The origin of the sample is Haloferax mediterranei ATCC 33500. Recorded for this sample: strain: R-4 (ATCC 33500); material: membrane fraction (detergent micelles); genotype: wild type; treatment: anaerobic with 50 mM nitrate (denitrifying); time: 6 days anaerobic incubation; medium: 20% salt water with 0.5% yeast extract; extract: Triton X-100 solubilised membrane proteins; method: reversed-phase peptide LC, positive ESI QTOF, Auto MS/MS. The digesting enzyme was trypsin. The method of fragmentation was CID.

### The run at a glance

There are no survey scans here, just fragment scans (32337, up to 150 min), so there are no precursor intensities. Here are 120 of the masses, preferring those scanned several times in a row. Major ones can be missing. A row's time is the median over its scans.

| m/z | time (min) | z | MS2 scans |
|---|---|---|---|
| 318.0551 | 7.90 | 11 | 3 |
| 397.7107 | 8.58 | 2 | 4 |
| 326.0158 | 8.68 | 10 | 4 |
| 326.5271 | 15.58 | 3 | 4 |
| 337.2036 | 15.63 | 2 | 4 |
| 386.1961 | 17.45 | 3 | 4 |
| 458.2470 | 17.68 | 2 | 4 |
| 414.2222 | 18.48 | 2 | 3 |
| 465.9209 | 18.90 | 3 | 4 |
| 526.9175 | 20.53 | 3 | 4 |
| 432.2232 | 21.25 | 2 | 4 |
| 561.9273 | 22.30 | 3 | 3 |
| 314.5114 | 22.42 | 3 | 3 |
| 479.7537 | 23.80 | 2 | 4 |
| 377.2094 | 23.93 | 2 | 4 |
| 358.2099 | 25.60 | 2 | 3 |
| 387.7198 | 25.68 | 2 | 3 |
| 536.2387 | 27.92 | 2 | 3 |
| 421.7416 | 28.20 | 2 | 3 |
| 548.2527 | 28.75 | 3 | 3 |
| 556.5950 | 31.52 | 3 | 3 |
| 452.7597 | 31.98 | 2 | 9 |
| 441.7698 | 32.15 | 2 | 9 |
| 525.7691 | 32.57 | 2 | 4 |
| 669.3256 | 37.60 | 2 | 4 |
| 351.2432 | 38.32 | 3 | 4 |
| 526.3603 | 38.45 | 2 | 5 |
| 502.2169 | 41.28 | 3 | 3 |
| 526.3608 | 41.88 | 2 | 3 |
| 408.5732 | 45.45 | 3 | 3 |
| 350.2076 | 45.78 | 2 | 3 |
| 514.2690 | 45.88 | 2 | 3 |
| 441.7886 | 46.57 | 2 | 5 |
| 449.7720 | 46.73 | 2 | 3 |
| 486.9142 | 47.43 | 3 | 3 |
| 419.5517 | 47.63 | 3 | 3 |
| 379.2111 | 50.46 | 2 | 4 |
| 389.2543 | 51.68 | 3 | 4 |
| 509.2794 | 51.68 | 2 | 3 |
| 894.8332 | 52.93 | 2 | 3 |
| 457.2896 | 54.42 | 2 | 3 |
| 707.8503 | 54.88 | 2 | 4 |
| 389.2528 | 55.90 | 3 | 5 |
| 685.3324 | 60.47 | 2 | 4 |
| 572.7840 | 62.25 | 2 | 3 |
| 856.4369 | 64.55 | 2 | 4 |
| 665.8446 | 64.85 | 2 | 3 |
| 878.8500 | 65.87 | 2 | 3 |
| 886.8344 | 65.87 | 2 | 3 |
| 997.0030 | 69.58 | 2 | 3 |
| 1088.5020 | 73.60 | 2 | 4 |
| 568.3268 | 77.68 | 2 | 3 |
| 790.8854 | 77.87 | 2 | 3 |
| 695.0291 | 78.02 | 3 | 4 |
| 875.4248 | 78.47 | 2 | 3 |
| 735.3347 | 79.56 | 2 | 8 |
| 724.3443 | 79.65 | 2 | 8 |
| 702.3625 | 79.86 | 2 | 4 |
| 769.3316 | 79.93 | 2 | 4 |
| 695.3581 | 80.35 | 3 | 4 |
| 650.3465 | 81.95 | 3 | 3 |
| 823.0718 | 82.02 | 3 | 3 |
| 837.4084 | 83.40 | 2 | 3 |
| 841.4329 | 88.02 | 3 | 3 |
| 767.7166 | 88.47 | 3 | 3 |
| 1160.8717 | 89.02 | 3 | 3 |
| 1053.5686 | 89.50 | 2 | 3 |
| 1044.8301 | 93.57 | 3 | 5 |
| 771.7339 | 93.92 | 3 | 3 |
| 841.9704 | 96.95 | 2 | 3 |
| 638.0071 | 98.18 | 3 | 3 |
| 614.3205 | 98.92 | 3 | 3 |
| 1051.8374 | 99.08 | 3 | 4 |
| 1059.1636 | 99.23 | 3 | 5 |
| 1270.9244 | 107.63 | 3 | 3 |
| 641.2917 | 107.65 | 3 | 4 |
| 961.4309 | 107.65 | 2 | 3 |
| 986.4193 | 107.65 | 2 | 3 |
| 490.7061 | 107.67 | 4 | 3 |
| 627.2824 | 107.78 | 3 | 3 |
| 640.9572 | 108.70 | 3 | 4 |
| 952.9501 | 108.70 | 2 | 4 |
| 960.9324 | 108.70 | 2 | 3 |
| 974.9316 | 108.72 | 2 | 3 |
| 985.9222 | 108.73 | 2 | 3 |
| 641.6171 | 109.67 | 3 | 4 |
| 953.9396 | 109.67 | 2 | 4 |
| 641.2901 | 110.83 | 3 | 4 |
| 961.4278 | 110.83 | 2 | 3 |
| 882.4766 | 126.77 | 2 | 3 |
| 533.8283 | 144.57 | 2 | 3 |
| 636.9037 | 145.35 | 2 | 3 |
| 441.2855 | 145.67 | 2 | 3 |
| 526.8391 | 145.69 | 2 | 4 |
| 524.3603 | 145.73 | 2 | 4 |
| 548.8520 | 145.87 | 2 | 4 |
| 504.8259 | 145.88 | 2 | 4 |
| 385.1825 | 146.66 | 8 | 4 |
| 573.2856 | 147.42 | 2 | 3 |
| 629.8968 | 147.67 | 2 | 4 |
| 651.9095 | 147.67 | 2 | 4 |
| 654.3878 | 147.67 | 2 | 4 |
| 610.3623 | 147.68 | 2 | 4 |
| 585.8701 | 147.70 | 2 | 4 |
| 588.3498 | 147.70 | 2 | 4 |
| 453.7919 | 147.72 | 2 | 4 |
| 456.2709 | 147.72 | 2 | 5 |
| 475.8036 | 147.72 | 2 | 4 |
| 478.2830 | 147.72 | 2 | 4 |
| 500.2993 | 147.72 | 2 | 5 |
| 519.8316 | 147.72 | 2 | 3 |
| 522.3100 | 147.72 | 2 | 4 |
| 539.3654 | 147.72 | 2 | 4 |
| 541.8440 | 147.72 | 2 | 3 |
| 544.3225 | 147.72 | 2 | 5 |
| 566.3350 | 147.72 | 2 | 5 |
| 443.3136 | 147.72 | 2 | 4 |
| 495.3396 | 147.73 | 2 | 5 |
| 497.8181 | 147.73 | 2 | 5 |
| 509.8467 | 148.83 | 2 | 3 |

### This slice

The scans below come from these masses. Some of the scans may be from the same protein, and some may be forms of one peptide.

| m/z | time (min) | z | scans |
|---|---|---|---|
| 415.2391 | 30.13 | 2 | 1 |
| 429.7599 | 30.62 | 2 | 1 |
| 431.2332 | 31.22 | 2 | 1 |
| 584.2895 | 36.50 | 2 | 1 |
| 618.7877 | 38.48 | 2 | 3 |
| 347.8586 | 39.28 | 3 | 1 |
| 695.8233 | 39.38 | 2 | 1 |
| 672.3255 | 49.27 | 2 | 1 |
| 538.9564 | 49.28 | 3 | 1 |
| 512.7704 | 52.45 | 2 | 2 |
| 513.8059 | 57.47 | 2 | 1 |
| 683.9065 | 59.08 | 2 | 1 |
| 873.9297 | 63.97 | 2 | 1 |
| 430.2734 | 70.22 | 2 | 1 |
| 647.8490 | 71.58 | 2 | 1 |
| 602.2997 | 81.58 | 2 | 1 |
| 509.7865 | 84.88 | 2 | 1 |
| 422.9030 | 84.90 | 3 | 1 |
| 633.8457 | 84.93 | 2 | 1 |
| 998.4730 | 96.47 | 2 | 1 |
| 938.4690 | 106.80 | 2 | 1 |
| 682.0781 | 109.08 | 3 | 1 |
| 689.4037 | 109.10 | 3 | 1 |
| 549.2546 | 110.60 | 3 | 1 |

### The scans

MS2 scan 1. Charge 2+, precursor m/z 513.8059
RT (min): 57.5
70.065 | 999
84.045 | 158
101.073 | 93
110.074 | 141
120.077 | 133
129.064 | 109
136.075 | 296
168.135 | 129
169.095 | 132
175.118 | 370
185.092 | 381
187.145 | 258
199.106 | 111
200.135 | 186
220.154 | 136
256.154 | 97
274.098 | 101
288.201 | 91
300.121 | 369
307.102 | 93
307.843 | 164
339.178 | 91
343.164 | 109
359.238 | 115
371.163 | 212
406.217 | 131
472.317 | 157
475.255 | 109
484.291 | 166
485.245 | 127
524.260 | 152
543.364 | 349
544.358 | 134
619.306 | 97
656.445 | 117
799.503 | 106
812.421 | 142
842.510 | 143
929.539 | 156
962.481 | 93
Assignment: PSDAIALAIR (confidence 90%)
From: Bifunctional nuclease family protein (HFX_1613, I3R509)
Assigned peaks:
70.065 | 999 "imm(P)"
84.045 | 158 "?"
101.073 | 93 "?"
110.074 | 141 "?"
120.077 | 133 "?"
129.064 | 109 "?"
136.075 | 296 "?"
168.135 | 129 "?"
169.095 | 132 "?"
175.118 | 370 "y(1)"
185.092 | 381 "b(2)"
187.145 | 258 "?"
199.106 | 111 "?"
200.135 | 186 "?"
220.154 | 136 "?"
256.154 | 97 "?"
274.098 | 101 "?"
288.201 | 91 "y(2)"
300.121 | 369 "b(3)"
307.102 | 93 "?"
307.843 | 164 "?"
339.178 | 91 "?"
343.164 | 109 "a(4)"
359.238 | 115 "y(3)"
371.163 | 212 "b(4)"
406.217 | 131 "?"
472.317 | 157 "y(4)"
475.255 | 109 "?"
484.291 | 166 "?"
485.245 | 127 "?"
524.260 | 152 "?"
543.364 | 349 "y(5)"
544.358 | 134 "?"
619.306 | 97 "?"
656.445 | 117 "y(6)"
799.503 | 106 "?"
812.421 | 142 "?"
842.510 | 143 "y(8)"
929.539 | 156 "y(9)"
962.481 | 93 "?"

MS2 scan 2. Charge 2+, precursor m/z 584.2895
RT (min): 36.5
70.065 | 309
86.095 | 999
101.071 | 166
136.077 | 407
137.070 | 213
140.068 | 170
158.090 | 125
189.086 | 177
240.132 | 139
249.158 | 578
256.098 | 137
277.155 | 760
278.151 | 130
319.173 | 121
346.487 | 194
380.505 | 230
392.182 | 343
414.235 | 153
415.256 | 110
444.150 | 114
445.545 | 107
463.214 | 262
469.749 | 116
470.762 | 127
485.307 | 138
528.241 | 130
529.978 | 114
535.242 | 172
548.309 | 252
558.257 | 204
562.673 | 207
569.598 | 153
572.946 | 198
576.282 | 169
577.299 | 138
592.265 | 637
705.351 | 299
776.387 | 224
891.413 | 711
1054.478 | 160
Assignment: LYDALGSEGSR (confidence 99%)
From: EthD family reductase (HFX_6035, I3RAA2)
Assigned peaks:
70.065 | 309 "?"
86.095 | 999 "imm(L/I)"
101.071 | 166 "?"
136.077 | 407 "imm(Y)"
137.070 | 213 "?"
140.068 | 170 "?"
158.090 | 125 "y(1)-17"
189.086 | 177 "?"
240.132 | 139 "?"
249.158 | 578 "a(2)"
256.098 | 137 "?"
277.155 | 760 "b(2)"
278.151 | 130 "?"
319.173 | 121 "y(3)"
346.487 | 194 "?"
380.505 | 230 "?"
392.182 | 343 "b(3)"
414.235 | 153 "?"
415.256 | 110 "?"
444.150 | 114 "?"
445.545 | 107 "?"
463.214 | 262 "b(4)"
469.749 | 116 "?"
470.762 | 127 "?"
485.307 | 138 "?"
528.241 | 130 "?"
529.978 | 114 "?"
535.242 | 172 "y(5)"
548.309 | 252 "?"
558.257 | 204 "?"
562.673 | 207 "?"
569.598 | 153 "?"
572.946 | 198 "?"
576.282 | 169 "?"
577.299 | 138 "?"
592.265 | 637 "y(6)"
705.351 | 299 "y(7)"
776.387 | 224 "y(8)"
891.413 | 711 "y(9)"
1054.478 | 160 "y(10)"

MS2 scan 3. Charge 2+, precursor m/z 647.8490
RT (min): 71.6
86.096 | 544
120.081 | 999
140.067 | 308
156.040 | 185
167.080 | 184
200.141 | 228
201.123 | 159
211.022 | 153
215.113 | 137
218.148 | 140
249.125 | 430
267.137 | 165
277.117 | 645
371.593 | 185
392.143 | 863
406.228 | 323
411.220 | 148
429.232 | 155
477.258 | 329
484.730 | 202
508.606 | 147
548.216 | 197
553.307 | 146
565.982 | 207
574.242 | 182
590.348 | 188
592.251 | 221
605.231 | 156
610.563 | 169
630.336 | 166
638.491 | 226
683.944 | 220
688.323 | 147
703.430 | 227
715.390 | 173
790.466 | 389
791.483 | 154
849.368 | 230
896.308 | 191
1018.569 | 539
Assignment: FEDLSILASTAK (confidence 99%)
From: FAD-dependent oxidoreductase (fixC, I3R5U2)
Assigned peaks:
86.096 | 544 "imm(L/I)"
120.081 | 999 "imm(F)"
140.067 | 308 "?"
156.040 | 185 "?"
167.080 | 184 "?"
200.141 | 228 "?"
201.123 | 159 "y(2)-17"
211.022 | 153 "?"
215.113 | 137 "?"
218.148 | 140 "y(2)"
249.125 | 430 "a(2)"
267.137 | 165 "?"
277.117 | 645 "b(2)"
371.593 | 185 "?"
392.143 | 863 "b(3)"
406.228 | 323 "y(4)"
411.220 | 148 "?"
429.232 | 155 "internal DLSI"
477.258 | 329 "y(5)"
484.730 | 202 "?"
508.606 | 147 "?"
548.216 | 197 "?"
553.307 | 146 "?"
565.982 | 207 "?"
574.242 | 182 "b(5)-18"
590.348 | 188 "y(6)"
592.251 | 221 "b(5)"
605.231 | 156 "?"
610.563 | 169 "?"
630.336 | 166 "?"
638.491 | 226 "?"
683.944 | 220 "?"
688.323 | 147 "?"
703.430 | 227 "y(7)"
715.390 | 173 "?"
790.466 | 389 "y(8)"
791.483 | 154 "?"
849.368 | 230 "?"
896.308 | 191 "?"
1018.569 | 539 "y(10)"

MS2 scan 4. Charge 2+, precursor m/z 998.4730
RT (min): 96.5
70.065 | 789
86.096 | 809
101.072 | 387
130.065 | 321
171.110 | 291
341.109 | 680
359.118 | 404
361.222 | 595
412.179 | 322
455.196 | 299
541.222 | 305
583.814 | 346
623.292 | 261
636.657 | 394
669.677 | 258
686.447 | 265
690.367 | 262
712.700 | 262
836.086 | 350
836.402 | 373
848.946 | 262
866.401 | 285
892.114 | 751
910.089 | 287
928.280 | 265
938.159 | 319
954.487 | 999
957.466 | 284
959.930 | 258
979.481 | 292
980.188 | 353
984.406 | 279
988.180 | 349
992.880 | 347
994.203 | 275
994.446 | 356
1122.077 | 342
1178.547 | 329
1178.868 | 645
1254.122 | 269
Assignment: unknown

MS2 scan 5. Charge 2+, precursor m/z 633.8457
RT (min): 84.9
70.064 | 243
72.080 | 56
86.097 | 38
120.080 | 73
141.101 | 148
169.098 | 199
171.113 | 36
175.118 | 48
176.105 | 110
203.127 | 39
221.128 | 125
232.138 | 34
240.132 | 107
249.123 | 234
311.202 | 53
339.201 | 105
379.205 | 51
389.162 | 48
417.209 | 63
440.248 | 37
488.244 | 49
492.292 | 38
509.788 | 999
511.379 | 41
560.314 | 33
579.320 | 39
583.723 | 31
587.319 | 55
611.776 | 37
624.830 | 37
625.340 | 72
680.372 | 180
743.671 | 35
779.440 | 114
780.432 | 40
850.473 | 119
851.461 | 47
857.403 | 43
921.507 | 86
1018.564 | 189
Assignment: FTPAAVTSLFGR (confidence 99%)
From: Sulfite exporter TauE/SafE family protein (HFX_0940, I3R349)
Assigned peaks:
70.064 | 243 "imm(P)"
72.080 | 56 "imm(V)"
86.097 | 38 "imm(L/I)"
120.080 | 73 "imm(F)"
141.101 | 148 "internal PA-28"
169.098 | 199 "internal PA"
171.113 | 36 "internal AV"
175.118 | 48 "y(1)"
176.105 | 110 "?"
203.127 | 39 "?"
221.128 | 125 "a(2)"
232.138 | 34 "y(2)"
240.132 | 107 "internal PAA"
249.123 | 234 "b(2)"
311.202 | 53 "?"
339.201 | 105 "internal PAAV"
379.205 | 51 "y(3)"
389.162 | 48 "?"
417.209 | 63 "b(4)"
440.248 | 37 "internal PAAVT"
488.244 | 49 "b(5)"
492.292 | 38 "y(4)"
509.788 | 999 "y(10)(2+)"
511.379 | 41 "?"
560.314 | 33 "y(11)(2+)"
579.320 | 39 "y(5)"
583.723 | 31 "?"
587.319 | 55 "b(6)"
611.776 | 37 "?"
624.830 | 37 "prec-18(2+)"
625.340 | 72 "prec-17(2+)"
680.372 | 180 "y(6)"
743.671 | 35 "?"
779.440 | 114 "y(7)"
780.432 | 40 "?"
850.473 | 119 "y(8)"
851.461 | 47 "?"
857.403 | 43 "?"
921.507 | 86 "y(9)"
1018.564 | 189 "y(10)"

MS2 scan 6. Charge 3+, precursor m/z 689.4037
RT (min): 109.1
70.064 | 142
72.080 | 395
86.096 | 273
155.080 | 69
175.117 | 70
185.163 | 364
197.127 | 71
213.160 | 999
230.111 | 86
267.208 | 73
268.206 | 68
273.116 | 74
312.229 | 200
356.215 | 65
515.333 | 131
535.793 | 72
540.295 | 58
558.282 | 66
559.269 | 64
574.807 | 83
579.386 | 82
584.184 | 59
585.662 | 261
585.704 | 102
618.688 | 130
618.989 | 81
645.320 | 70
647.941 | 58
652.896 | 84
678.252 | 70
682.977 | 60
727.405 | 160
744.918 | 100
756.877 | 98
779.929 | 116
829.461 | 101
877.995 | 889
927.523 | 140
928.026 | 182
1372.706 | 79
Assignment: VLVPVAVLEGQVIPDQVIR and a sodium ion in place of a proton (+21.982 Da), position not fixed by the fragments (confidence 40%)
From: Universal stress protein (HFX_6158, I3RAM2), if the peptide is right
Assigned peaks:
70.064 | 142 "imm(P)"
72.080 | 395 "imm(V)"
86.096 | 273 "imm(L/I)"
155.080 | 69 "?"
175.117 | 70 "y(1)"
185.163 | 364 "a(2)"
197.127 | 71 "internal VP"
213.160 | 999 "b(2)"
230.111 | 86 "?"
267.208 | 73 "?"
268.206 | 68 "?"
273.116 | 74 "?"
312.229 | 200 "b(3)"
356.215 | 65 "?"
515.333 | 131 "y(4)"
535.793 | 72 "?"
540.295 | 58 "?"
558.282 | 66 "?"
559.269 | 64 "?"
574.807 | 83 "?"
579.386 | 82 "b(6)"
584.184 | 59 "?"
585.662 | 261 "y(16)(3+)"
585.704 | 102 "?"
618.688 | 130 "y(17)(3+)"
618.989 | 81 "?"
645.320 | 70 "?"
647.941 | 58 "?"
652.896 | 84 "?"
678.252 | 70 "?"
682.977 | 60 "?"
727.405 | 160 "y(6)"
744.918 | 100 "?"
756.877 | 98 "?"
779.929 | 116 "y(14)(2+)"
829.461 | 101 "y(15)(2+)"
877.995 | 889 "y(16)(2+)"
927.523 | 140 "y(17)(2+)"
928.026 | 182 "y(17)(2+)+i"
1372.706 | 79 "?"

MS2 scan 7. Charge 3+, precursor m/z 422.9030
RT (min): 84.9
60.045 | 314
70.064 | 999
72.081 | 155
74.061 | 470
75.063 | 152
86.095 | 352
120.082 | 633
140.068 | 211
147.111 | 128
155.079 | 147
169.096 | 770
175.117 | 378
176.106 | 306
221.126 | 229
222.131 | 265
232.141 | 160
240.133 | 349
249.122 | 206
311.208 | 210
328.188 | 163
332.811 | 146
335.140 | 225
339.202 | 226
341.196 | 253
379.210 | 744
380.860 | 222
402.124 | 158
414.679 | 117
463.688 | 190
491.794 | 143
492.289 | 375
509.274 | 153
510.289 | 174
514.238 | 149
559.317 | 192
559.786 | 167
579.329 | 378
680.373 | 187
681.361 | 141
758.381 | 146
The same neutral mass as scan 5, in a different charge state and at about the same time. Shared peaks include scan 5's b(2), y(1), y(2), y(3), y(4), y(5) and y(6).
Assignment: FTPAAVTSLFGR (confidence 90%)
From: Sulfite exporter TauE/SafE family protein (HFX_0940, I3R349)
Assigned peaks:
60.045 | 314 "imm(S)"
70.064 | 999 "imm(P)"
72.081 | 155 "imm(V)"
74.061 | 470 "imm(T)"
75.063 | 152 "?"
86.095 | 352 "imm(L/I)"
120.082 | 633 "imm(F)"
140.068 | 211 "?"
147.111 | 128 "?"
155.079 | 147 "?"
169.096 | 770 "internal PA"
175.117 | 378 "y(1)"
176.106 | 306 "?"
221.126 | 229 "a(2)"
222.131 | 265 "?"
232.141 | 160 "y(2)"
240.133 | 349 "internal PAA"
249.122 | 206 "b(2)"
311.208 | 210 "?"
328.188 | 163 "?"
332.811 | 146 "?"
335.140 | 225 "?"
339.202 | 226 "internal PAAV"
341.196 | 253 "?"
379.210 | 744 "y(3)"
380.860 | 222 "?"
402.124 | 158 "?"
414.679 | 117 "?"
463.688 | 190 "?"
491.794 | 143 "?"
492.289 | 375 "y(4)"
509.274 | 153 "?"
510.289 | 174 "?"
514.238 | 149 "?"
559.317 | 192 "?"
559.786 | 167 "?"
579.329 | 378 "y(5)"
680.373 | 187 "y(6)"
681.361 | 141 "?"
758.381 | 146 "?"

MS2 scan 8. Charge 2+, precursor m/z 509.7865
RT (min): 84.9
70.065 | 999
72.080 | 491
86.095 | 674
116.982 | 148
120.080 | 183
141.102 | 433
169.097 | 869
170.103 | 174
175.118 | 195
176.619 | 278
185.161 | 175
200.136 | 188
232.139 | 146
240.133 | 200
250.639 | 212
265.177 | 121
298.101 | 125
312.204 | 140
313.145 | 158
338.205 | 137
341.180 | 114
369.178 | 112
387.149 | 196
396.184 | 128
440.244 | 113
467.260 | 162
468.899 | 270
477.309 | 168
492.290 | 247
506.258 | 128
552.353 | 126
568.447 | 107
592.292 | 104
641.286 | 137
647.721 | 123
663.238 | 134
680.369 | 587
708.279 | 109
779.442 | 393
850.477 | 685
Against scan 5, the neutral mass is about 248.12 Da lighter. Shared peaks include scan 5's y(1), y(2), y(4), y(6), y(7) and y(8). Shifted by that mass: that scan's b(4) to 169.10 (b(2) here), b(5) to 240.13 (b(3) here).
Assignment: PAAVTSLFGR (confidence 99%)
From: Sulfite exporter TauE/SafE family protein (HFX_0940, I3R349)
Assigned peaks:
70.065 | 999 "imm(P)"
72.080 | 491 "imm(V)"
86.095 | 674 "imm(L/I)"
116.982 | 148 "?"
120.080 | 183 "imm(F)"
141.102 | 433 "a(2)"
169.097 | 869 "b(2)"
170.103 | 174 "?"
175.118 | 195 "y(1)"
176.619 | 278 "?"
185.161 | 175 "?"
200.136 | 188 "?"
232.139 | 146 "y(2)"
240.133 | 200 "b(3)"
250.639 | 212 "?"
265.177 | 121 "?"
298.101 | 125 "?"
312.204 | 140 "?"
313.145 | 158 "?"
338.205 | 137 "?"
341.180 | 114 "?"
369.178 | 112 "?"
387.149 | 196 "?"
396.184 | 128 "?"
440.244 | 113 "b(5)"
467.260 | 162 "?"
468.899 | 270 "?"
477.309 | 168 "?"
492.290 | 247 "y(4)"
506.258 | 128 "?"
552.353 | 126 "?"
568.447 | 107 "?"
592.292 | 104 "?"
641.286 | 137 "?"
647.721 | 123 "?"
663.238 | 134 "?"
680.369 | 587 "y(6)"
708.279 | 109 "?"
779.442 | 393 "y(7)"
850.477 | 685 "y(8)"

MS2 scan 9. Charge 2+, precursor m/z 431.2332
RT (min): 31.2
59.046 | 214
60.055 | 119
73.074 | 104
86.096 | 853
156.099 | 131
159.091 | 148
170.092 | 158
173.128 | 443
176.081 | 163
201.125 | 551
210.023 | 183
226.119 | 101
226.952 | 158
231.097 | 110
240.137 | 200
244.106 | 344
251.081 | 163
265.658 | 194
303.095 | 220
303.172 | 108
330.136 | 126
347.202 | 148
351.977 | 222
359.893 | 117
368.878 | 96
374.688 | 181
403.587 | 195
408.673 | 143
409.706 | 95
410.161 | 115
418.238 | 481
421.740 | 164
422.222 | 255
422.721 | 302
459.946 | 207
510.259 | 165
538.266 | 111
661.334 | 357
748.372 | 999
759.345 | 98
Assignment: ISGWATAR (confidence 98%)
From: Sulfite exporter TauE/SafE family protein (HFX_0940, I3R349)
Assigned peaks:
59.046 | 214 "?"
60.055 | 119 "?"
73.074 | 104 "?"
86.096 | 853 "imm(L/I)"
156.099 | 131 "?"
159.091 | 148 "imm(W)"
170.092 | 158 "?"
173.128 | 443 "a(2)"
176.081 | 163 "?"
201.125 | 551 "b(2)"
210.023 | 183 "?"
226.119 | 101 "?"
226.952 | 158 "?"
231.097 | 110 "?"
240.137 | 200 "b(3)-18"
244.106 | 344 "internal GW"
251.081 | 163 "?"
265.658 | 194 "?"
303.095 | 220 "?"
303.172 | 108 "?"
330.136 | 126 "?"
347.202 | 148 "y(3)"
351.977 | 222 "?"
359.893 | 117 "?"
368.878 | 96 "?"
374.688 | 181 "y(7)(2+)"
403.587 | 195 "?"
408.673 | 143 "?"
409.706 | 95 "?"
410.161 | 115 "?"
418.238 | 481 "y(4)"
421.740 | 164 "?"
422.222 | 255 "prec-18(2+)"
422.721 | 302 "prec-17(2+)"
459.946 | 207 "?"
510.259 | 165 "?"
538.266 | 111 "?"
661.334 | 357 "y(6)"
748.372 | 999 "y(7)"
759.345 | 98 "?"

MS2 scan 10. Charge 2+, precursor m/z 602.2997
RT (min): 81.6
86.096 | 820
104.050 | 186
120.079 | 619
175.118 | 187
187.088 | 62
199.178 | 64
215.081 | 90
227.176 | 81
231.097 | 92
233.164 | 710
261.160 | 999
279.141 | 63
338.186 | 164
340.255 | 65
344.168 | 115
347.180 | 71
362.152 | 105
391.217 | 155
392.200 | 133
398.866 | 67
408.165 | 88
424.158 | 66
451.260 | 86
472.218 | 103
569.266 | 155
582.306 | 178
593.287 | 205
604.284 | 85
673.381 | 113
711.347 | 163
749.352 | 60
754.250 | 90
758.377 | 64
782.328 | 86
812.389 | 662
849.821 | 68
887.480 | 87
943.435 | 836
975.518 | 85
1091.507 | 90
Assignment: LFMTEMLYR (confidence 99%)
From: FAD-dependent oxidoreductase (fixC, I3R5U2)
Assigned peaks:
86.096 | 820 "imm(L/I)"
104.050 | 186 "imm(M)"
120.079 | 619 "imm(F)"
175.118 | 187 "y(1)"
187.088 | 62 "?"
199.178 | 64 "?"
215.081 | 90 "?"
227.176 | 81 "?"
231.097 | 92 "internal TE"
233.164 | 710 "a(2)"
261.160 | 999 "b(2)"
279.141 | 63 "?"
338.186 | 164 "y(2)"
340.255 | 65 "?"
344.168 | 115 "?"
347.180 | 71 "?"
362.152 | 105 "?"
391.217 | 155 "?"
392.200 | 133 "b(3)"
398.866 | 67 "?"
408.165 | 88 "?"
424.158 | 66 "?"
451.260 | 86 "y(3)"
472.218 | 103 "y(7)(2+)"
569.266 | 155 "?"
582.306 | 178 "y(4)"
593.287 | 205 "prec-18(2+)"
604.284 | 85 "b(5)-18"
673.381 | 113 "?"
711.347 | 163 "y(5)"
749.352 | 60 "?"
754.250 | 90 "?"
758.377 | 64 "?"
782.328 | 86 "?"
812.389 | 662 "y(6)"
849.821 | 68 "?"
887.480 | 87 "?"
943.435 | 836 "y(7)"
975.518 | 85 "?"
1091.507 | 90 "?"

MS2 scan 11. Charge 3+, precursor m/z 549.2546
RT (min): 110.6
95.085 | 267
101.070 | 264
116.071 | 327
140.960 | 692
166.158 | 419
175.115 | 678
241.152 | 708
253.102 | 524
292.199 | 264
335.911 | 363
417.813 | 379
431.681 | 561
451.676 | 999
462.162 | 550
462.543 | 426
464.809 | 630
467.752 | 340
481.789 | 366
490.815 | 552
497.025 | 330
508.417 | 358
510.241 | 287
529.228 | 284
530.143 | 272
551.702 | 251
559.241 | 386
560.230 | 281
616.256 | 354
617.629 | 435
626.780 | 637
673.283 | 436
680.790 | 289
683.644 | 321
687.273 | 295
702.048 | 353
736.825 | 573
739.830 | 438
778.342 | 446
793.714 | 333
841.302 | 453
Assignment: unknown

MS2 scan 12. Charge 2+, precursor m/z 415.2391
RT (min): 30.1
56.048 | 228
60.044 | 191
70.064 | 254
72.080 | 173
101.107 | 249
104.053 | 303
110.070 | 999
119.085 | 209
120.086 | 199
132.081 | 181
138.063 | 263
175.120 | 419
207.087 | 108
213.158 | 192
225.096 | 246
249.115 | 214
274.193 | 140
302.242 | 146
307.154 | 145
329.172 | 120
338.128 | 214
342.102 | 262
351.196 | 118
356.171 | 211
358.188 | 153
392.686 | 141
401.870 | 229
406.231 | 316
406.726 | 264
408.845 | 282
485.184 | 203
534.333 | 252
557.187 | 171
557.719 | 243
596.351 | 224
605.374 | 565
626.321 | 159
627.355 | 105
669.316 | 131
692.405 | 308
Assignment: HSAFLVR (confidence 99%)
From: EthD family reductase (HFX_6035, I3RAA2)
Assigned peaks:
56.048 | 228 "?"
60.044 | 191 "imm(S)"
70.064 | 254 "?"
72.080 | 173 "imm(V)"
101.107 | 249 "?"
104.053 | 303 "?"
110.070 | 999 "imm(H)"
119.085 | 209 "?"
120.086 | 199 "?"
132.081 | 181 "?"
138.063 | 263 "?"
175.120 | 419 "y(1)"
207.087 | 108 "b(2)-18"
213.158 | 192 "?"
225.096 | 246 "b(2)"
249.115 | 214 "?"
274.193 | 140 "?"
302.242 | 146 "?"
307.154 | 145 "?"
329.172 | 120 "?"
338.128 | 214 "?"
342.102 | 262 "?"
351.196 | 118 "?"
356.171 | 211 "?"
358.188 | 153 "?"
392.686 | 141 "?"
401.870 | 229 "?"
406.231 | 316 "prec-18(2+)"
406.726 | 264 "prec-17(2+)"
408.845 | 282 "?"
485.184 | 203 "?"
534.333 | 252 "y(4)"
557.187 | 171 "?"
557.719 | 243 "?"
596.351 | 224 "?"
605.374 | 565 "y(5)"
626.321 | 159 "?"
627.355 | 105 "?"
669.316 | 131 "?"
692.405 | 308 "y(6)"

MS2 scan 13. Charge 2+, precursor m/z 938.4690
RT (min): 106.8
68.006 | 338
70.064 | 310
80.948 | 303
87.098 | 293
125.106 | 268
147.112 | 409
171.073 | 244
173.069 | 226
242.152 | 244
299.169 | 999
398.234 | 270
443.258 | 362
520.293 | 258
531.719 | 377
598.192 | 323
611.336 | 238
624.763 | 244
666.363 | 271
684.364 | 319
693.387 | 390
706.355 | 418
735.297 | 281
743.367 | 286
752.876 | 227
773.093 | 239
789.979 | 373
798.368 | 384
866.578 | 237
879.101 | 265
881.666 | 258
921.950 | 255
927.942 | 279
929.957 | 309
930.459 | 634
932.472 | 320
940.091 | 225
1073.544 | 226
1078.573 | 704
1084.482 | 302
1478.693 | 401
Assignment: LNAVNDGNPLAMFQMLK (confidence 90%)
From: FAD-dependent oxidoreductase (fixC, I3R5U2)
Assigned peaks:
68.006 | 338 "?"
70.064 | 310 "imm(P)"
80.948 | 303 "?"
87.098 | 293 "?"
125.106 | 268 "?"
147.112 | 409 "y(1)"
171.073 | 244 "?"
173.069 | 226 "?"
242.152 | 244 "?"
299.169 | 999 "b(3)"
398.234 | 270 "b(4)"
443.258 | 362 "?"
520.293 | 258 "?"
531.719 | 377 "?"
598.192 | 323 "?"
611.336 | 238 "?"
624.763 | 244 "?"
666.363 | 271 "y(5)"
684.364 | 319 "?"
693.387 | 390 "?"
706.355 | 418 "?"
735.297 | 281 "?"
743.367 | 286 "?"
752.876 | 227 "?"
773.093 | 239 "?"
789.979 | 373 "?"
798.368 | 384 "b(8)"
866.578 | 237 "?"
879.101 | 265 "?"
881.666 | 258 "?"
921.950 | 255 "?"
927.942 | 279 "?"
929.957 | 309 "prec-17(2+)"
930.459 | 634 "prec-17(2+)+i"
932.472 | 320 "?"
940.091 | 225 "?"
1073.544 | 226 "?"
1078.573 | 704 "y(9)"
1084.482 | 302 "?"
1478.693 | 401 "y(13)"

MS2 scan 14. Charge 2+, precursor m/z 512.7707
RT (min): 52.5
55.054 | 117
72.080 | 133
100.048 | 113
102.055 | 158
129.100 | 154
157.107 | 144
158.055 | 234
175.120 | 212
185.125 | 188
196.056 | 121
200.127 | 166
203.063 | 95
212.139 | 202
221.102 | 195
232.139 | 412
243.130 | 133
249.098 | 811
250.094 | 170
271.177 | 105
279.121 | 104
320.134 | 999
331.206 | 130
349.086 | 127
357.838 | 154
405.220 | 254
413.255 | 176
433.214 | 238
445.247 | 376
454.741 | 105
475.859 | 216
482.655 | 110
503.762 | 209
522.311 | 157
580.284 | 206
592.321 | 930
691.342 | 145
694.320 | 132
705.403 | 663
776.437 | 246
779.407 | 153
Assignment: [Gln->pyro-Glu]-QHALFNVGR (confidence 99%)
From: Sulfite exporter TauE/SafE family protein (HFX_0940, I3R349)
Assigned peaks:
55.054 | 117 "?"
72.080 | 133 "imm(V)"
100.048 | 113 "?"
102.055 | 158 "?"
129.100 | 154 "?"
157.107 | 144 "y(1)-18"
158.055 | 234 "?"
175.120 | 212 "y(1)"
185.125 | 188 "?"
196.056 | 121 "?"
200.127 | 166 "?"
203.063 | 95 "?"
212.139 | 202 "?"
221.102 | 195 "a(2)"
232.139 | 412 "y(2)"
243.130 | 133 "?"
249.098 | 811 "b(2)"
250.094 | 170 "?"
271.177 | 105 "?"
279.121 | 104 "?"
320.134 | 999 "b(3)"
331.206 | 130 "y(3)"
349.086 | 127 "?"
357.838 | 154 "?"
405.220 | 254 "a(4)"
413.255 | 176 "?"
433.214 | 238 "b(4)"
445.247 | 376 "y(4)"
454.741 | 105 "?"
475.859 | 216 "?"
482.655 | 110 "?"
503.762 | 209 "prec-18(2+)"
522.311 | 157 "?"
580.284 | 206 "b(5)"
592.321 | 930 "y(5)"
691.342 | 145 "?"
694.320 | 132 "b(6)"
705.403 | 663 "y(6)"
776.437 | 246 "y(7)"
779.407 | 153 "?"

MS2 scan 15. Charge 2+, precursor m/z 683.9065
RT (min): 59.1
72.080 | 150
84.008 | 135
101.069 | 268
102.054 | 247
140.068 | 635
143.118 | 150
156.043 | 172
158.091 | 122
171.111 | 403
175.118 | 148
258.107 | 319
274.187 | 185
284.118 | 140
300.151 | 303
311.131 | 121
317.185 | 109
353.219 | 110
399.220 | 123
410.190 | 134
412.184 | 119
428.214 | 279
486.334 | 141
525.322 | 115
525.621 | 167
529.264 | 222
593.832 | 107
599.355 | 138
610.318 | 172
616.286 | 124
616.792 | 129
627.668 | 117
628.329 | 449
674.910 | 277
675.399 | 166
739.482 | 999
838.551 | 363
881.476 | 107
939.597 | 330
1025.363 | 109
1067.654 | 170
Assignment: VAEQTVGPVIVVR (confidence 99%)
From: Universal stress protein (HFX_6158, I3RAM2)
Assigned peaks:
72.080 | 150 "imm(V)"
84.008 | 135 "?"
101.069 | 268 "imm(Q)"
102.054 | 247 "imm(E)"
140.068 | 635 "?"
143.118 | 150 "a(2)"
156.043 | 172 "?"
158.091 | 122 "y(1)-17"
171.111 | 403 "b(2)"
175.118 | 148 "y(1)"
258.107 | 319 "internal EQ"
274.187 | 185 "y(2)"
284.118 | 140 "?"
300.151 | 303 "b(3)"
311.131 | 121 "?"
317.185 | 109 "?"
353.219 | 110 "internal VGPV"
399.220 | 123 "?"
410.190 | 134 "?"
412.184 | 119 "?"
428.214 | 279 "b(4)"
486.334 | 141 "y(4)"
525.322 | 115 "y(10)-18(2+)"
525.621 | 167 "?"
529.264 | 222 "b(5)"
593.832 | 107 "?"
599.355 | 138 "?"
610.318 | 172 "b(6)-18"
616.286 | 124 "?"
616.792 | 129 "?"
627.668 | 117 "?"
628.329 | 449 "b(6)"
674.910 | 277 "?"
675.399 | 166 "prec-17(2+)"
739.482 | 999 "y(7)"
838.551 | 363 "y(8)"
881.476 | 107 "b(9)"
939.597 | 330 "y(9)"
1025.363 | 109 "?"
1067.654 | 170 "y(10)"

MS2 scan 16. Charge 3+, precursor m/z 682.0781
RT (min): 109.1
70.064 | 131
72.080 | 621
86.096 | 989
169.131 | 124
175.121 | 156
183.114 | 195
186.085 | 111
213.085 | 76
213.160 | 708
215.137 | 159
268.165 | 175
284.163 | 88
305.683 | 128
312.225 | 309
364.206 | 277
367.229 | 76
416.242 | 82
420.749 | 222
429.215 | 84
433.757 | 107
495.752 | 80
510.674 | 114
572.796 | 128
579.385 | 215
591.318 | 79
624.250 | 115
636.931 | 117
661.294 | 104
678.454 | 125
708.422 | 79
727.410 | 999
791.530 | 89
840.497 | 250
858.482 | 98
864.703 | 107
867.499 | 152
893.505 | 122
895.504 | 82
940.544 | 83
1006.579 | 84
Assignment: VLVPVAVLEGQVIPDQVIR (confidence 90%)
From: Universal stress protein (HFX_6158, I3RAM2)
Assigned peaks:
70.064 | 131 "imm(P)"
72.080 | 621 "imm(V)"
86.096 | 989 "imm(L/I)"
169.131 | 124 "?"
175.121 | 156 "y(1)"
183.114 | 195 "?"
186.085 | 111 "?"
213.085 | 76 "internal PD"
213.160 | 708 "b(2)"
215.137 | 159 "?"
268.165 | 175 "internal PVA"
284.163 | 88 "?"
305.683 | 128 "?"
312.225 | 309 "b(3)"
364.206 | 277 "y(6)(2+)"
367.229 | 76 "?"
416.242 | 82 "?"
420.749 | 222 "y(7)(2+)"
429.215 | 84 "?"
433.757 | 107 "?"
495.752 | 80 "?"
510.674 | 114 "?"
572.796 | 128 "?"
579.385 | 215 "b(6)"
591.318 | 79 "?"
624.250 | 115 "?"
636.931 | 117 "?"
661.294 | 104 "?"
678.454 | 125 "b(7)"
708.422 | 79 "?"
727.410 | 999 "y(6)"
791.530 | 89 "b(8)"
840.497 | 250 "y(7)"
858.482 | 98 "y(16)-17(2+)"
864.703 | 107 "?"
867.499 | 152 "?"
893.505 | 122 "?"
895.504 | 82 "?"
940.544 | 83 "?"
1006.579 | 84 "?"

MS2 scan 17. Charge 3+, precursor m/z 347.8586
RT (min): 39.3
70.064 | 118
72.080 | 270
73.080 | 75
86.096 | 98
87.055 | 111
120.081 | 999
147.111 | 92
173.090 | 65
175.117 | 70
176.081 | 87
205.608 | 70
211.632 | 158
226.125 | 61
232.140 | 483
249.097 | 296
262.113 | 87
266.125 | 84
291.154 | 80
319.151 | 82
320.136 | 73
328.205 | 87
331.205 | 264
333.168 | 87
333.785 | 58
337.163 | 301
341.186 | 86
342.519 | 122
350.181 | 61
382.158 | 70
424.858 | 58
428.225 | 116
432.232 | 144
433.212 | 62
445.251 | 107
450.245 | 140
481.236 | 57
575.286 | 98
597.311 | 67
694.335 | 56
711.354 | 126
Against scan 14, the neutral mass is about 17.03 Da heavier. Shared peaks include scan 14's y(1), y(2), y(3) and y(4). Shifted by that mass: that scan's b(2) to 266.13, b(3) to 337.16, b(4) to 450.25, b(5) to 597.31, b(6) to 711.35.
Assignment: QHALFNVGR (confidence 99%)
From: Sulfite exporter TauE/SafE family protein (HFX_0940, I3R349)
Assigned peaks:
70.064 | 118 "?"
72.080 | 270 "imm(V)"
73.080 | 75 "?"
86.096 | 98 "imm(L/I)"
87.055 | 111 "imm(N)"
120.081 | 999 "imm(F)"
147.111 | 92 "?"
173.090 | 65 "?"
175.117 | 70 "y(1)"
176.081 | 87 "?"
205.608 | 70 "?"
211.632 | 158 "?"
226.125 | 61 "?"
232.140 | 483 "y(2)"
249.097 | 296 "b(2)-17"
262.113 | 87 "?"
266.125 | 84 "b(2)"
291.154 | 80 "?"
319.151 | 82 "b(3)-18"
320.136 | 73 "b(3)-17"
328.205 | 87 "?"
331.205 | 264 "y(3)"
333.168 | 87 "?"
333.785 | 58 "?"
337.163 | 301 "b(3)"
341.186 | 86 "?"
342.519 | 122 "?"
350.181 | 61 "?"
382.158 | 70 "?"
424.858 | 58 "?"
428.225 | 116 "y(4)-17"
432.232 | 144 "b(4)-18"
433.212 | 62 "b(4)-17"
445.251 | 107 "y(4)"
450.245 | 140 "b(4)"
481.236 | 57 "?"
575.286 | 98 "y(5)-17"
597.311 | 67 "b(5)"
694.335 | 56 "b(6)-17"
711.354 | 126 "b(6)"

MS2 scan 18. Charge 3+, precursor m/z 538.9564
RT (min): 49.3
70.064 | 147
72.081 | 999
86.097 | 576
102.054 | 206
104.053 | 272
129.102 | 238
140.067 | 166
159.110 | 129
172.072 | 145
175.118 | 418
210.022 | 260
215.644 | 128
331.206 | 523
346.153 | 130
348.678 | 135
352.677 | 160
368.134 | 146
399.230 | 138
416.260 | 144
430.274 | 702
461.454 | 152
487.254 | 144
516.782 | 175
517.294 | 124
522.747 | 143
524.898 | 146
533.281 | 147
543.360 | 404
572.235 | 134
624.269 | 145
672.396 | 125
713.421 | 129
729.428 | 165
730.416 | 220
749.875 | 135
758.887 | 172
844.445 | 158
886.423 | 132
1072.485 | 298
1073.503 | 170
Assignment: VSKPVMEDGEIVGVR (confidence 99%)
From: FAD-dependent oxidoreductase (fixC, I3R5U2)
Assigned peaks:
70.064 | 147 "imm(P)"
72.081 | 999 "imm(V)"
86.097 | 576 "imm(L/I)"
102.054 | 206 "imm(E)"
104.053 | 272 "imm(M)"
129.102 | 238 "?"
140.067 | 166 "?"
159.110 | 129 "a(2)"
172.072 | 145 "?"
175.118 | 418 "y(1)"
210.022 | 260 "?"
215.644 | 128 "y(4)(2+)"
331.206 | 523 "y(3)"
346.153 | 130 "?"
348.678 | 135 "?"
352.677 | 160 "?"
368.134 | 146 "?"
399.230 | 138 "?"
416.260 | 144 "?"
430.274 | 702 "y(4)"
461.454 | 152 "?"
487.254 | 144 "y(9)(2+)"
516.782 | 175 "?"
517.294 | 124 "?"
522.747 | 143 "?"
524.898 | 146 "?"
533.281 | 147 "prec-17(3+)"
543.360 | 404 "y(5)"
572.235 | 134 "internal PVMED"
624.269 | 145 "?"
672.396 | 125 "y(6)"
713.421 | 129 "?"
729.428 | 165 "y(7)"
730.416 | 220 "?"
749.875 | 135 "y(14)-17(2+)"
758.887 | 172 "?"
844.445 | 158 "y(8)"
886.423 | 132 "b(8)"
1072.485 | 298 "b(10)"
1073.503 | 170 "?"

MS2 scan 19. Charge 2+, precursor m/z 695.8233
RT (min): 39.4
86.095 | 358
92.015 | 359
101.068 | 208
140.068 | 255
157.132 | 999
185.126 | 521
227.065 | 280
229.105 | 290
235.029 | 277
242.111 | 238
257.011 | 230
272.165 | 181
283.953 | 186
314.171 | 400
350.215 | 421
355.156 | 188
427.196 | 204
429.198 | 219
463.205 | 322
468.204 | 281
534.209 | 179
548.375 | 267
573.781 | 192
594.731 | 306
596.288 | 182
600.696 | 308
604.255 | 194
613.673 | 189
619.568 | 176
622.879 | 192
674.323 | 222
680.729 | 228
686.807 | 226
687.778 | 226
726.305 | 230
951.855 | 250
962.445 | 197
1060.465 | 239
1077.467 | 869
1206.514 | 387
Assignment: ALEDGDDLVGDSGK (confidence 60%)
From: PUA domain-containing protein (HFX_0356, I3R1I2), if the peptide is right
Assigned peaks:
86.095 | 358 "imm(L/I)"
92.015 | 359 "?"
101.068 | 208 "?"
140.068 | 255 "?"
157.132 | 999 "a(2)"
185.126 | 521 "b(2)"
227.065 | 280 "?"
229.105 | 290 "?"
235.029 | 277 "?"
242.111 | 238 "?"
257.011 | 230 "?"
272.165 | 181 "?"
283.953 | 186 "?"
314.171 | 400 "b(3)"
350.215 | 421 "?"
355.156 | 188 "?"
427.196 | 204 "?"
429.198 | 219 "b(4)"
463.205 | 322 "?"
468.204 | 281 "?"
534.209 | 179 "?"
548.375 | 267 "?"
573.781 | 192 "?"
594.731 | 306 "?"
596.288 | 182 "?"
600.696 | 308 "?"
604.255 | 194 "?"
613.673 | 189 "?"
619.568 | 176 "?"
622.879 | 192 "?"
674.323 | 222 "?"
680.729 | 228 "?"
686.807 | 226 "?"
687.778 | 226 "?"
726.305 | 230 "?"
951.855 | 250 "?"
962.445 | 197 "y(10)"
1060.465 | 239 "?"
1077.467 | 869 "y(11)"
1206.514 | 387 "y(12)"

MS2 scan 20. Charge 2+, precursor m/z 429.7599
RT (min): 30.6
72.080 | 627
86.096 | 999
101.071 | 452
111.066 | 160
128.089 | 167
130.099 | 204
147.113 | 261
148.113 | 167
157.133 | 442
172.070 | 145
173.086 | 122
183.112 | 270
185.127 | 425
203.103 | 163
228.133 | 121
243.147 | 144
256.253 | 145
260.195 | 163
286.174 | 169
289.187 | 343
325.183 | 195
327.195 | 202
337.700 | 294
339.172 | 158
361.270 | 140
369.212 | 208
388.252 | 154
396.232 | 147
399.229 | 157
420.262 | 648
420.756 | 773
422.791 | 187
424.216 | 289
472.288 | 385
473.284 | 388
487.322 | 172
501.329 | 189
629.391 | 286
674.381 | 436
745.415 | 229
Assignment: LATTPLSR (confidence 85%)
From: ABC transporter permease (abcP, I3R3A9)
Assigned peaks:
72.080 | 627 "?"
86.096 | 999 "imm(L/I)"
101.071 | 452 "?"
111.066 | 160 "?"
128.089 | 167 "?"
130.099 | 204 "?"
147.113 | 261 "?"
148.113 | 167 "?"
157.133 | 442 "a(2)"
172.070 | 145 "?"
173.086 | 122 "?"
183.112 | 270 "?"
185.127 | 425 "b(2)"
203.103 | 163 "?"
228.133 | 121 "y(4)-17(2+)"
243.147 | 144 "?"
256.253 | 145 "?"
260.195 | 163 "?"
286.174 | 169 "b(3)"
289.187 | 343 "?"
325.183 | 195 "?"
327.195 | 202 "?"
337.700 | 294 "y(6)(2+)"
339.172 | 158 "?"
361.270 | 140 "?"
369.212 | 208 "b(4)-18"
388.252 | 154 "?"
396.232 | 147 "?"
399.229 | 157 "?"
420.262 | 648 "?"
420.756 | 773 "prec-18(2+)"
422.791 | 187 "?"
424.216 | 289 "?"
472.288 | 385 "y(4)"
473.284 | 388 "?"
487.322 | 172 "?"
501.329 | 189 "?"
629.391 | 286 "?"
674.381 | 436 "y(6)"
745.415 | 229 "y(7)"

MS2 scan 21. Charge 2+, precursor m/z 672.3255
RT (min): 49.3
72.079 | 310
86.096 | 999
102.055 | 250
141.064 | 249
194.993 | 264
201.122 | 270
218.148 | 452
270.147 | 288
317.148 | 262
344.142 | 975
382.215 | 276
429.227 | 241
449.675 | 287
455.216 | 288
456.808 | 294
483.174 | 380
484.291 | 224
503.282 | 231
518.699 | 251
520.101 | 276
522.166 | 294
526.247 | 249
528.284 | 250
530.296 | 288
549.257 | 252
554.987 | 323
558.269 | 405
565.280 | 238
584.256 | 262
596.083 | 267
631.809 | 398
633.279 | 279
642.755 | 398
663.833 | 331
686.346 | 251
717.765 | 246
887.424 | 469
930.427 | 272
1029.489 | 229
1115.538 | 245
Assignment: IDDLSNGTFYAK (confidence 99%)
From: Bifunctional nuclease family protein (HFX_1613, I3R509)
Assigned peaks:
72.079 | 310 "?"
86.096 | 999 "imm(L/I)"
102.055 | 250 "?"
141.064 | 249 "?"
194.993 | 264 "?"
201.122 | 270 "a(2)"
218.148 | 452 "y(2)"
270.147 | 288 "?"
317.148 | 262 "?"
344.142 | 975 "b(3)"
382.215 | 276 "?"
429.227 | 241 "?"
449.675 | 287 "?"
455.216 | 288 "?"
456.808 | 294 "?"
483.174 | 380 "?"
484.291 | 224 "?"
503.282 | 231 "?"
518.699 | 251 "?"
520.101 | 276 "?"
522.166 | 294 "?"
526.247 | 249 "b(5)-18"
528.284 | 250 "y(4)"
530.296 | 288 "?"
549.257 | 252 "y(10)-18(2+)"
554.987 | 323 "?"
558.269 | 405 "y(10)(2+)"
565.280 | 238 "?"
584.256 | 262 "?"
596.083 | 267 "?"
631.809 | 398 "?"
633.279 | 279 "?"
642.755 | 398 "?"
663.833 | 331 "?"
686.346 | 251 "y(6)"
717.765 | 246 "?"
887.424 | 469 "y(8)"
930.427 | 272 "?"
1029.489 | 229 "?"
1115.538 | 245 "y(10)"

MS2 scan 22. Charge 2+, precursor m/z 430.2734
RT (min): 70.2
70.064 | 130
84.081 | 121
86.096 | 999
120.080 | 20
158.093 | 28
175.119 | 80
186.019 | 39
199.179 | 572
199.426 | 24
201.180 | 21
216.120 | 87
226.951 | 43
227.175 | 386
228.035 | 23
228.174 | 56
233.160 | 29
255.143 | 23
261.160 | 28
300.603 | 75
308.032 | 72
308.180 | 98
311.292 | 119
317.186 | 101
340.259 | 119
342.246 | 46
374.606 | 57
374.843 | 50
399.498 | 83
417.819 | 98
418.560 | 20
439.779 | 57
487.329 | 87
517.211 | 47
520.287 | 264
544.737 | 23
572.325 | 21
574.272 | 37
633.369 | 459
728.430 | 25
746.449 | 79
Assignment: LLLFTPR (confidence 99%)
From: Aminomethyl transferase family protein (gcvT_2, I3R1J1)
Assigned peaks:
70.064 | 130 "imm(P)"
84.081 | 121 "?"
86.096 | 999 "imm(L/I)"
120.080 | 20 "imm(F)"
158.093 | 28 "y(1)-17"
175.119 | 80 "y(1)"
186.019 | 39 "?"
199.179 | 572 "a(2)"
199.426 | 24 "?"
201.180 | 21 "?"
216.120 | 87 "?"
226.951 | 43 "?"
227.175 | 386 "b(2)"
228.035 | 23 "?"
228.174 | 56 "?"
233.160 | 29 "?"
255.143 | 23 "y(2)-17"
261.160 | 28 "internal LF"
300.603 | 75 "?"
308.032 | 72 "?"
308.180 | 98 "y(5)-18(2+)"
311.292 | 119 "?"
317.186 | 101 "y(5)(2+)"
340.259 | 119 "b(3)"
342.246 | 46 "?"
374.606 | 57 "?"
374.843 | 50 "?"
399.498 | 83 "?"
417.819 | 98 "?"
418.560 | 20 "?"
439.779 | 57 "?"
487.329 | 87 "b(4)"
517.211 | 47 "?"
520.287 | 264 "y(4)"
544.737 | 23 "?"
572.325 | 21 "?"
574.272 | 37 "?"
633.369 | 459 "y(5)"
728.430 | 25 "?"
746.449 | 79 "y(6)"

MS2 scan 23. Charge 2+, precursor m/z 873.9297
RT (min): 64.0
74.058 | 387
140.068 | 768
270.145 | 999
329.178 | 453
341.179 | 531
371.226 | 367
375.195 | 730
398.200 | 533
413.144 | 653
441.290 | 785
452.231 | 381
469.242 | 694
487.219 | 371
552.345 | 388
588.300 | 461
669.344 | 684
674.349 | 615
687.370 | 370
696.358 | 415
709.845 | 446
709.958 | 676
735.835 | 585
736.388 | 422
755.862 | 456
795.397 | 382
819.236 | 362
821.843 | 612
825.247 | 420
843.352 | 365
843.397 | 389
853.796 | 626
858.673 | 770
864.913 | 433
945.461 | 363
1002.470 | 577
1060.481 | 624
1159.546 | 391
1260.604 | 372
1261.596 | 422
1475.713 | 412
Assignment: ASLGGTTVDEAAADLAER (confidence 99%)
From: YhbY family RNA-binding protein (HFX_1178, I3R3T1)
Assigned peaks:
74.058 | 387 "?"
140.068 | 768 "?"
270.145 | 999 "?"
329.178 | 453 "b(4)"
341.179 | 531 "?"
371.226 | 367 "?"
375.195 | 730 "y(3)"
398.200 | 533 "?"
413.144 | 653 "?"
441.290 | 785 "?"
452.231 | 381 "?"
469.242 | 694 "b(6)-18"
487.219 | 371 "?"
552.345 | 388 "?"
588.300 | 461 "b(7)"
669.344 | 684 "b(8)-18"
674.349 | 615 "y(6)"
687.370 | 370 "b(8)"
696.358 | 415 "?"
709.845 | 446 "y(14)(2+)"
709.958 | 676 "?"
735.835 | 585 "?"
736.388 | 422 "?"
755.862 | 456 "?"
795.397 | 382 "?"
819.236 | 362 "?"
821.843 | 612 "?"
825.247 | 420 "?"
843.352 | 365 "?"
843.397 | 389 "?"
853.796 | 626 "?"
858.673 | 770 "?"
864.913 | 433 "prec-18(2+)"
945.461 | 363 "y(9)"
1002.470 | 577 "b(11)"
1060.481 | 624 "y(10)"
1159.546 | 391 "y(11)"
1260.604 | 372 "y(12)"
1261.596 | 422 "?"
1475.713 | 412 "y(15)"

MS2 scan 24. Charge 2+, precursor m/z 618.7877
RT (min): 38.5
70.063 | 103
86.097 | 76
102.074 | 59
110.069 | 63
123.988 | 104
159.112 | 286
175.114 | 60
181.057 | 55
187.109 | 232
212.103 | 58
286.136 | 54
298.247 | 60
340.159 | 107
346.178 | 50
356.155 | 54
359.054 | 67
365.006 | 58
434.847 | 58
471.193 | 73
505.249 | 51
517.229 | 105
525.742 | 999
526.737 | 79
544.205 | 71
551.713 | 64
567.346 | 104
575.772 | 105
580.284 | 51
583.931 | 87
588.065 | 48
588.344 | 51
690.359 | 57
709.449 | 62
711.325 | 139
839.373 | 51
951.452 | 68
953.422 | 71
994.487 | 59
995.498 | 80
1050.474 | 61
Assignment: SVPNQMSFGGGR (confidence 90%)
From: Rhomboid family intramembrane serine protease (glpG, I3R2E9)
Assigned peaks:
70.063 | 103 "imm(P)"
86.097 | 76 "?"
102.074 | 59 "?"
110.069 | 63 "?"
123.988 | 104 "?"
159.112 | 286 "a(2)"
175.114 | 60 "?"
181.057 | 55 "?"
187.109 | 232 "b(2)"
212.103 | 58 "internal PN"
286.136 | 54 "?"
298.247 | 60 "?"
340.159 | 107 "internal PNQ"
346.178 | 50 "y(4)"
356.155 | 54 "?"
359.054 | 67 "?"
365.006 | 58 "?"
434.847 | 58 "?"
471.193 | 73 "?"
505.249 | 51 "?"
517.229 | 105 "y(10)-17(2+)"
525.742 | 999 "y(10)(2+)"
526.737 | 79 "?"
544.205 | 71 "?"
551.713 | 64 "?"
567.346 | 104 "?"
575.772 | 105 "?"
580.284 | 51 "y(6)"
583.931 | 87 "?"
588.065 | 48 "?"
588.344 | 51 "?"
690.359 | 57 "?"
709.449 | 62 "?"
711.325 | 139 "y(7)"
839.373 | 51 "y(8)"
951.452 | 68 "?"
953.422 | 71 "y(9)"
994.487 | 59 "?"
995.498 | 80 "?"
1050.474 | 61 "y(10)"

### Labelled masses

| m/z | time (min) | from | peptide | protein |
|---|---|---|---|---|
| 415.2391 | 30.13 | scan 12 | HSAFLVR | EthD family reductase (I3RAA2) |
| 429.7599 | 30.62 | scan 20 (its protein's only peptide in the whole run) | LATTPLSR | abcP (rests on one peptide) |
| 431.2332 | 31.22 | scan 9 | ISGWATAR | Sulfite exporter TauE/SafE family protein (I3R349) |
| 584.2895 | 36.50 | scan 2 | LYDALGSEGSR | EthD family reductase (I3RAA2) |
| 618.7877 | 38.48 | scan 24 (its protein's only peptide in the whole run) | SVPNQMSFGGGR | glpG (rests on one peptide) |
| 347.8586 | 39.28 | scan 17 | QHALFNVGR | Sulfite exporter TauE/SafE family protein (I3R349) |
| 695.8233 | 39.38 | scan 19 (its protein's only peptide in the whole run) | ALEDGDDLVGDSGK (uncertain) | PUA domain-containing protein (I3R1I2), if the peptide is right (rests on one peptide) |
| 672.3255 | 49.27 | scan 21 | IDDLSNGTFYAK | Bifunctional nuclease family protein (I3R509) |
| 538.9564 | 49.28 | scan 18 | VSKPVMEDGEIVGVR | fixC |
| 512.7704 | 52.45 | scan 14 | [Gln->pyro-Glu]-QHALFNVGR | Sulfite exporter TauE/SafE family protein (I3R349) |
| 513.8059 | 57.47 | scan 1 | PSDAIALAIR | Bifunctional nuclease family protein (I3R509) |
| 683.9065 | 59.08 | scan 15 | VAEQTVGPVIVVR | Universal stress protein (I3RAM2) |
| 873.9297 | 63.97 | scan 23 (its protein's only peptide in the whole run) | ASLGGTTVDEAAADLAER | YhbY family RNA-binding protein (I3R3T1) (rests on one peptide) |
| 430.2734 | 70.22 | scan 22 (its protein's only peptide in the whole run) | LLLFTPR | Aminomethyl transferase family protein (I3R1J1) (rests on one peptide) |
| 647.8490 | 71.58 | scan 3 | FEDLSILASTAK | fixC |
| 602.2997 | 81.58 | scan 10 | LFMTEMLYR | fixC |
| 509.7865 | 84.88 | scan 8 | PAAVTSLFGR | Sulfite exporter TauE/SafE family protein (I3R349) |
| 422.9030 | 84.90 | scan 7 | FTPAAVTSLFGR | Sulfite exporter TauE/SafE family protein (I3R349) |
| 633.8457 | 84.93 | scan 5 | FTPAAVTSLFGR | Sulfite exporter TauE/SafE family protein (I3R349) |
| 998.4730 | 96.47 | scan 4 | unassigned | - |
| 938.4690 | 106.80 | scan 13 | LNAVNDGNPLAMFQMLK | fixC |
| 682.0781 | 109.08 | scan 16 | VLVPVAVLEGQVIPDQVIR | Universal stress protein (I3RAM2) |
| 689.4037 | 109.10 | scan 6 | VLVPVAVLEGQVIPDQVIR with a sodium ion in place of a proton (+21.982 Da); the site is not settled (only a guess) | Universal stress protein (I3RAM2), if the peptide is right |
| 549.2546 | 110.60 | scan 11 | unassigned | - |

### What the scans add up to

- Scans 1 and 21: 2 peptides of Bifunctional nuclease family protein (HFX_1613, I3R509). These scans cover residues 79-90 and 110-119 of its 147 residues.
- Scans 2 and 12: 2 peptides of EthD family reductase (HFX_6035, I3RAA2). These scans cover residues 126-132 and 189-199 of its 244 residues.
- Scans 3, 10, 13 and 18: 4 peptides of FAD-dependent oxidoreductase (fixC, I3R5U2). These scans cover residues 118-132, 348-356 and 377-405 of its 410 residues.
- Scans 5, 7, 8, 9, 14 and 17: 4 peptides of Sulfite exporter TauE/SafE family protein (HFX_0940, I3R349). These scans cover residues 62-70 and 132-151 of its 264 residues.
- Scans 15 and 16: 2 peptides of Universal stress protein (HFX_6158, I3RAM2). These scans cover residues 9-27 and 224-236 of its 281 residues. Scan 6 may belong here too.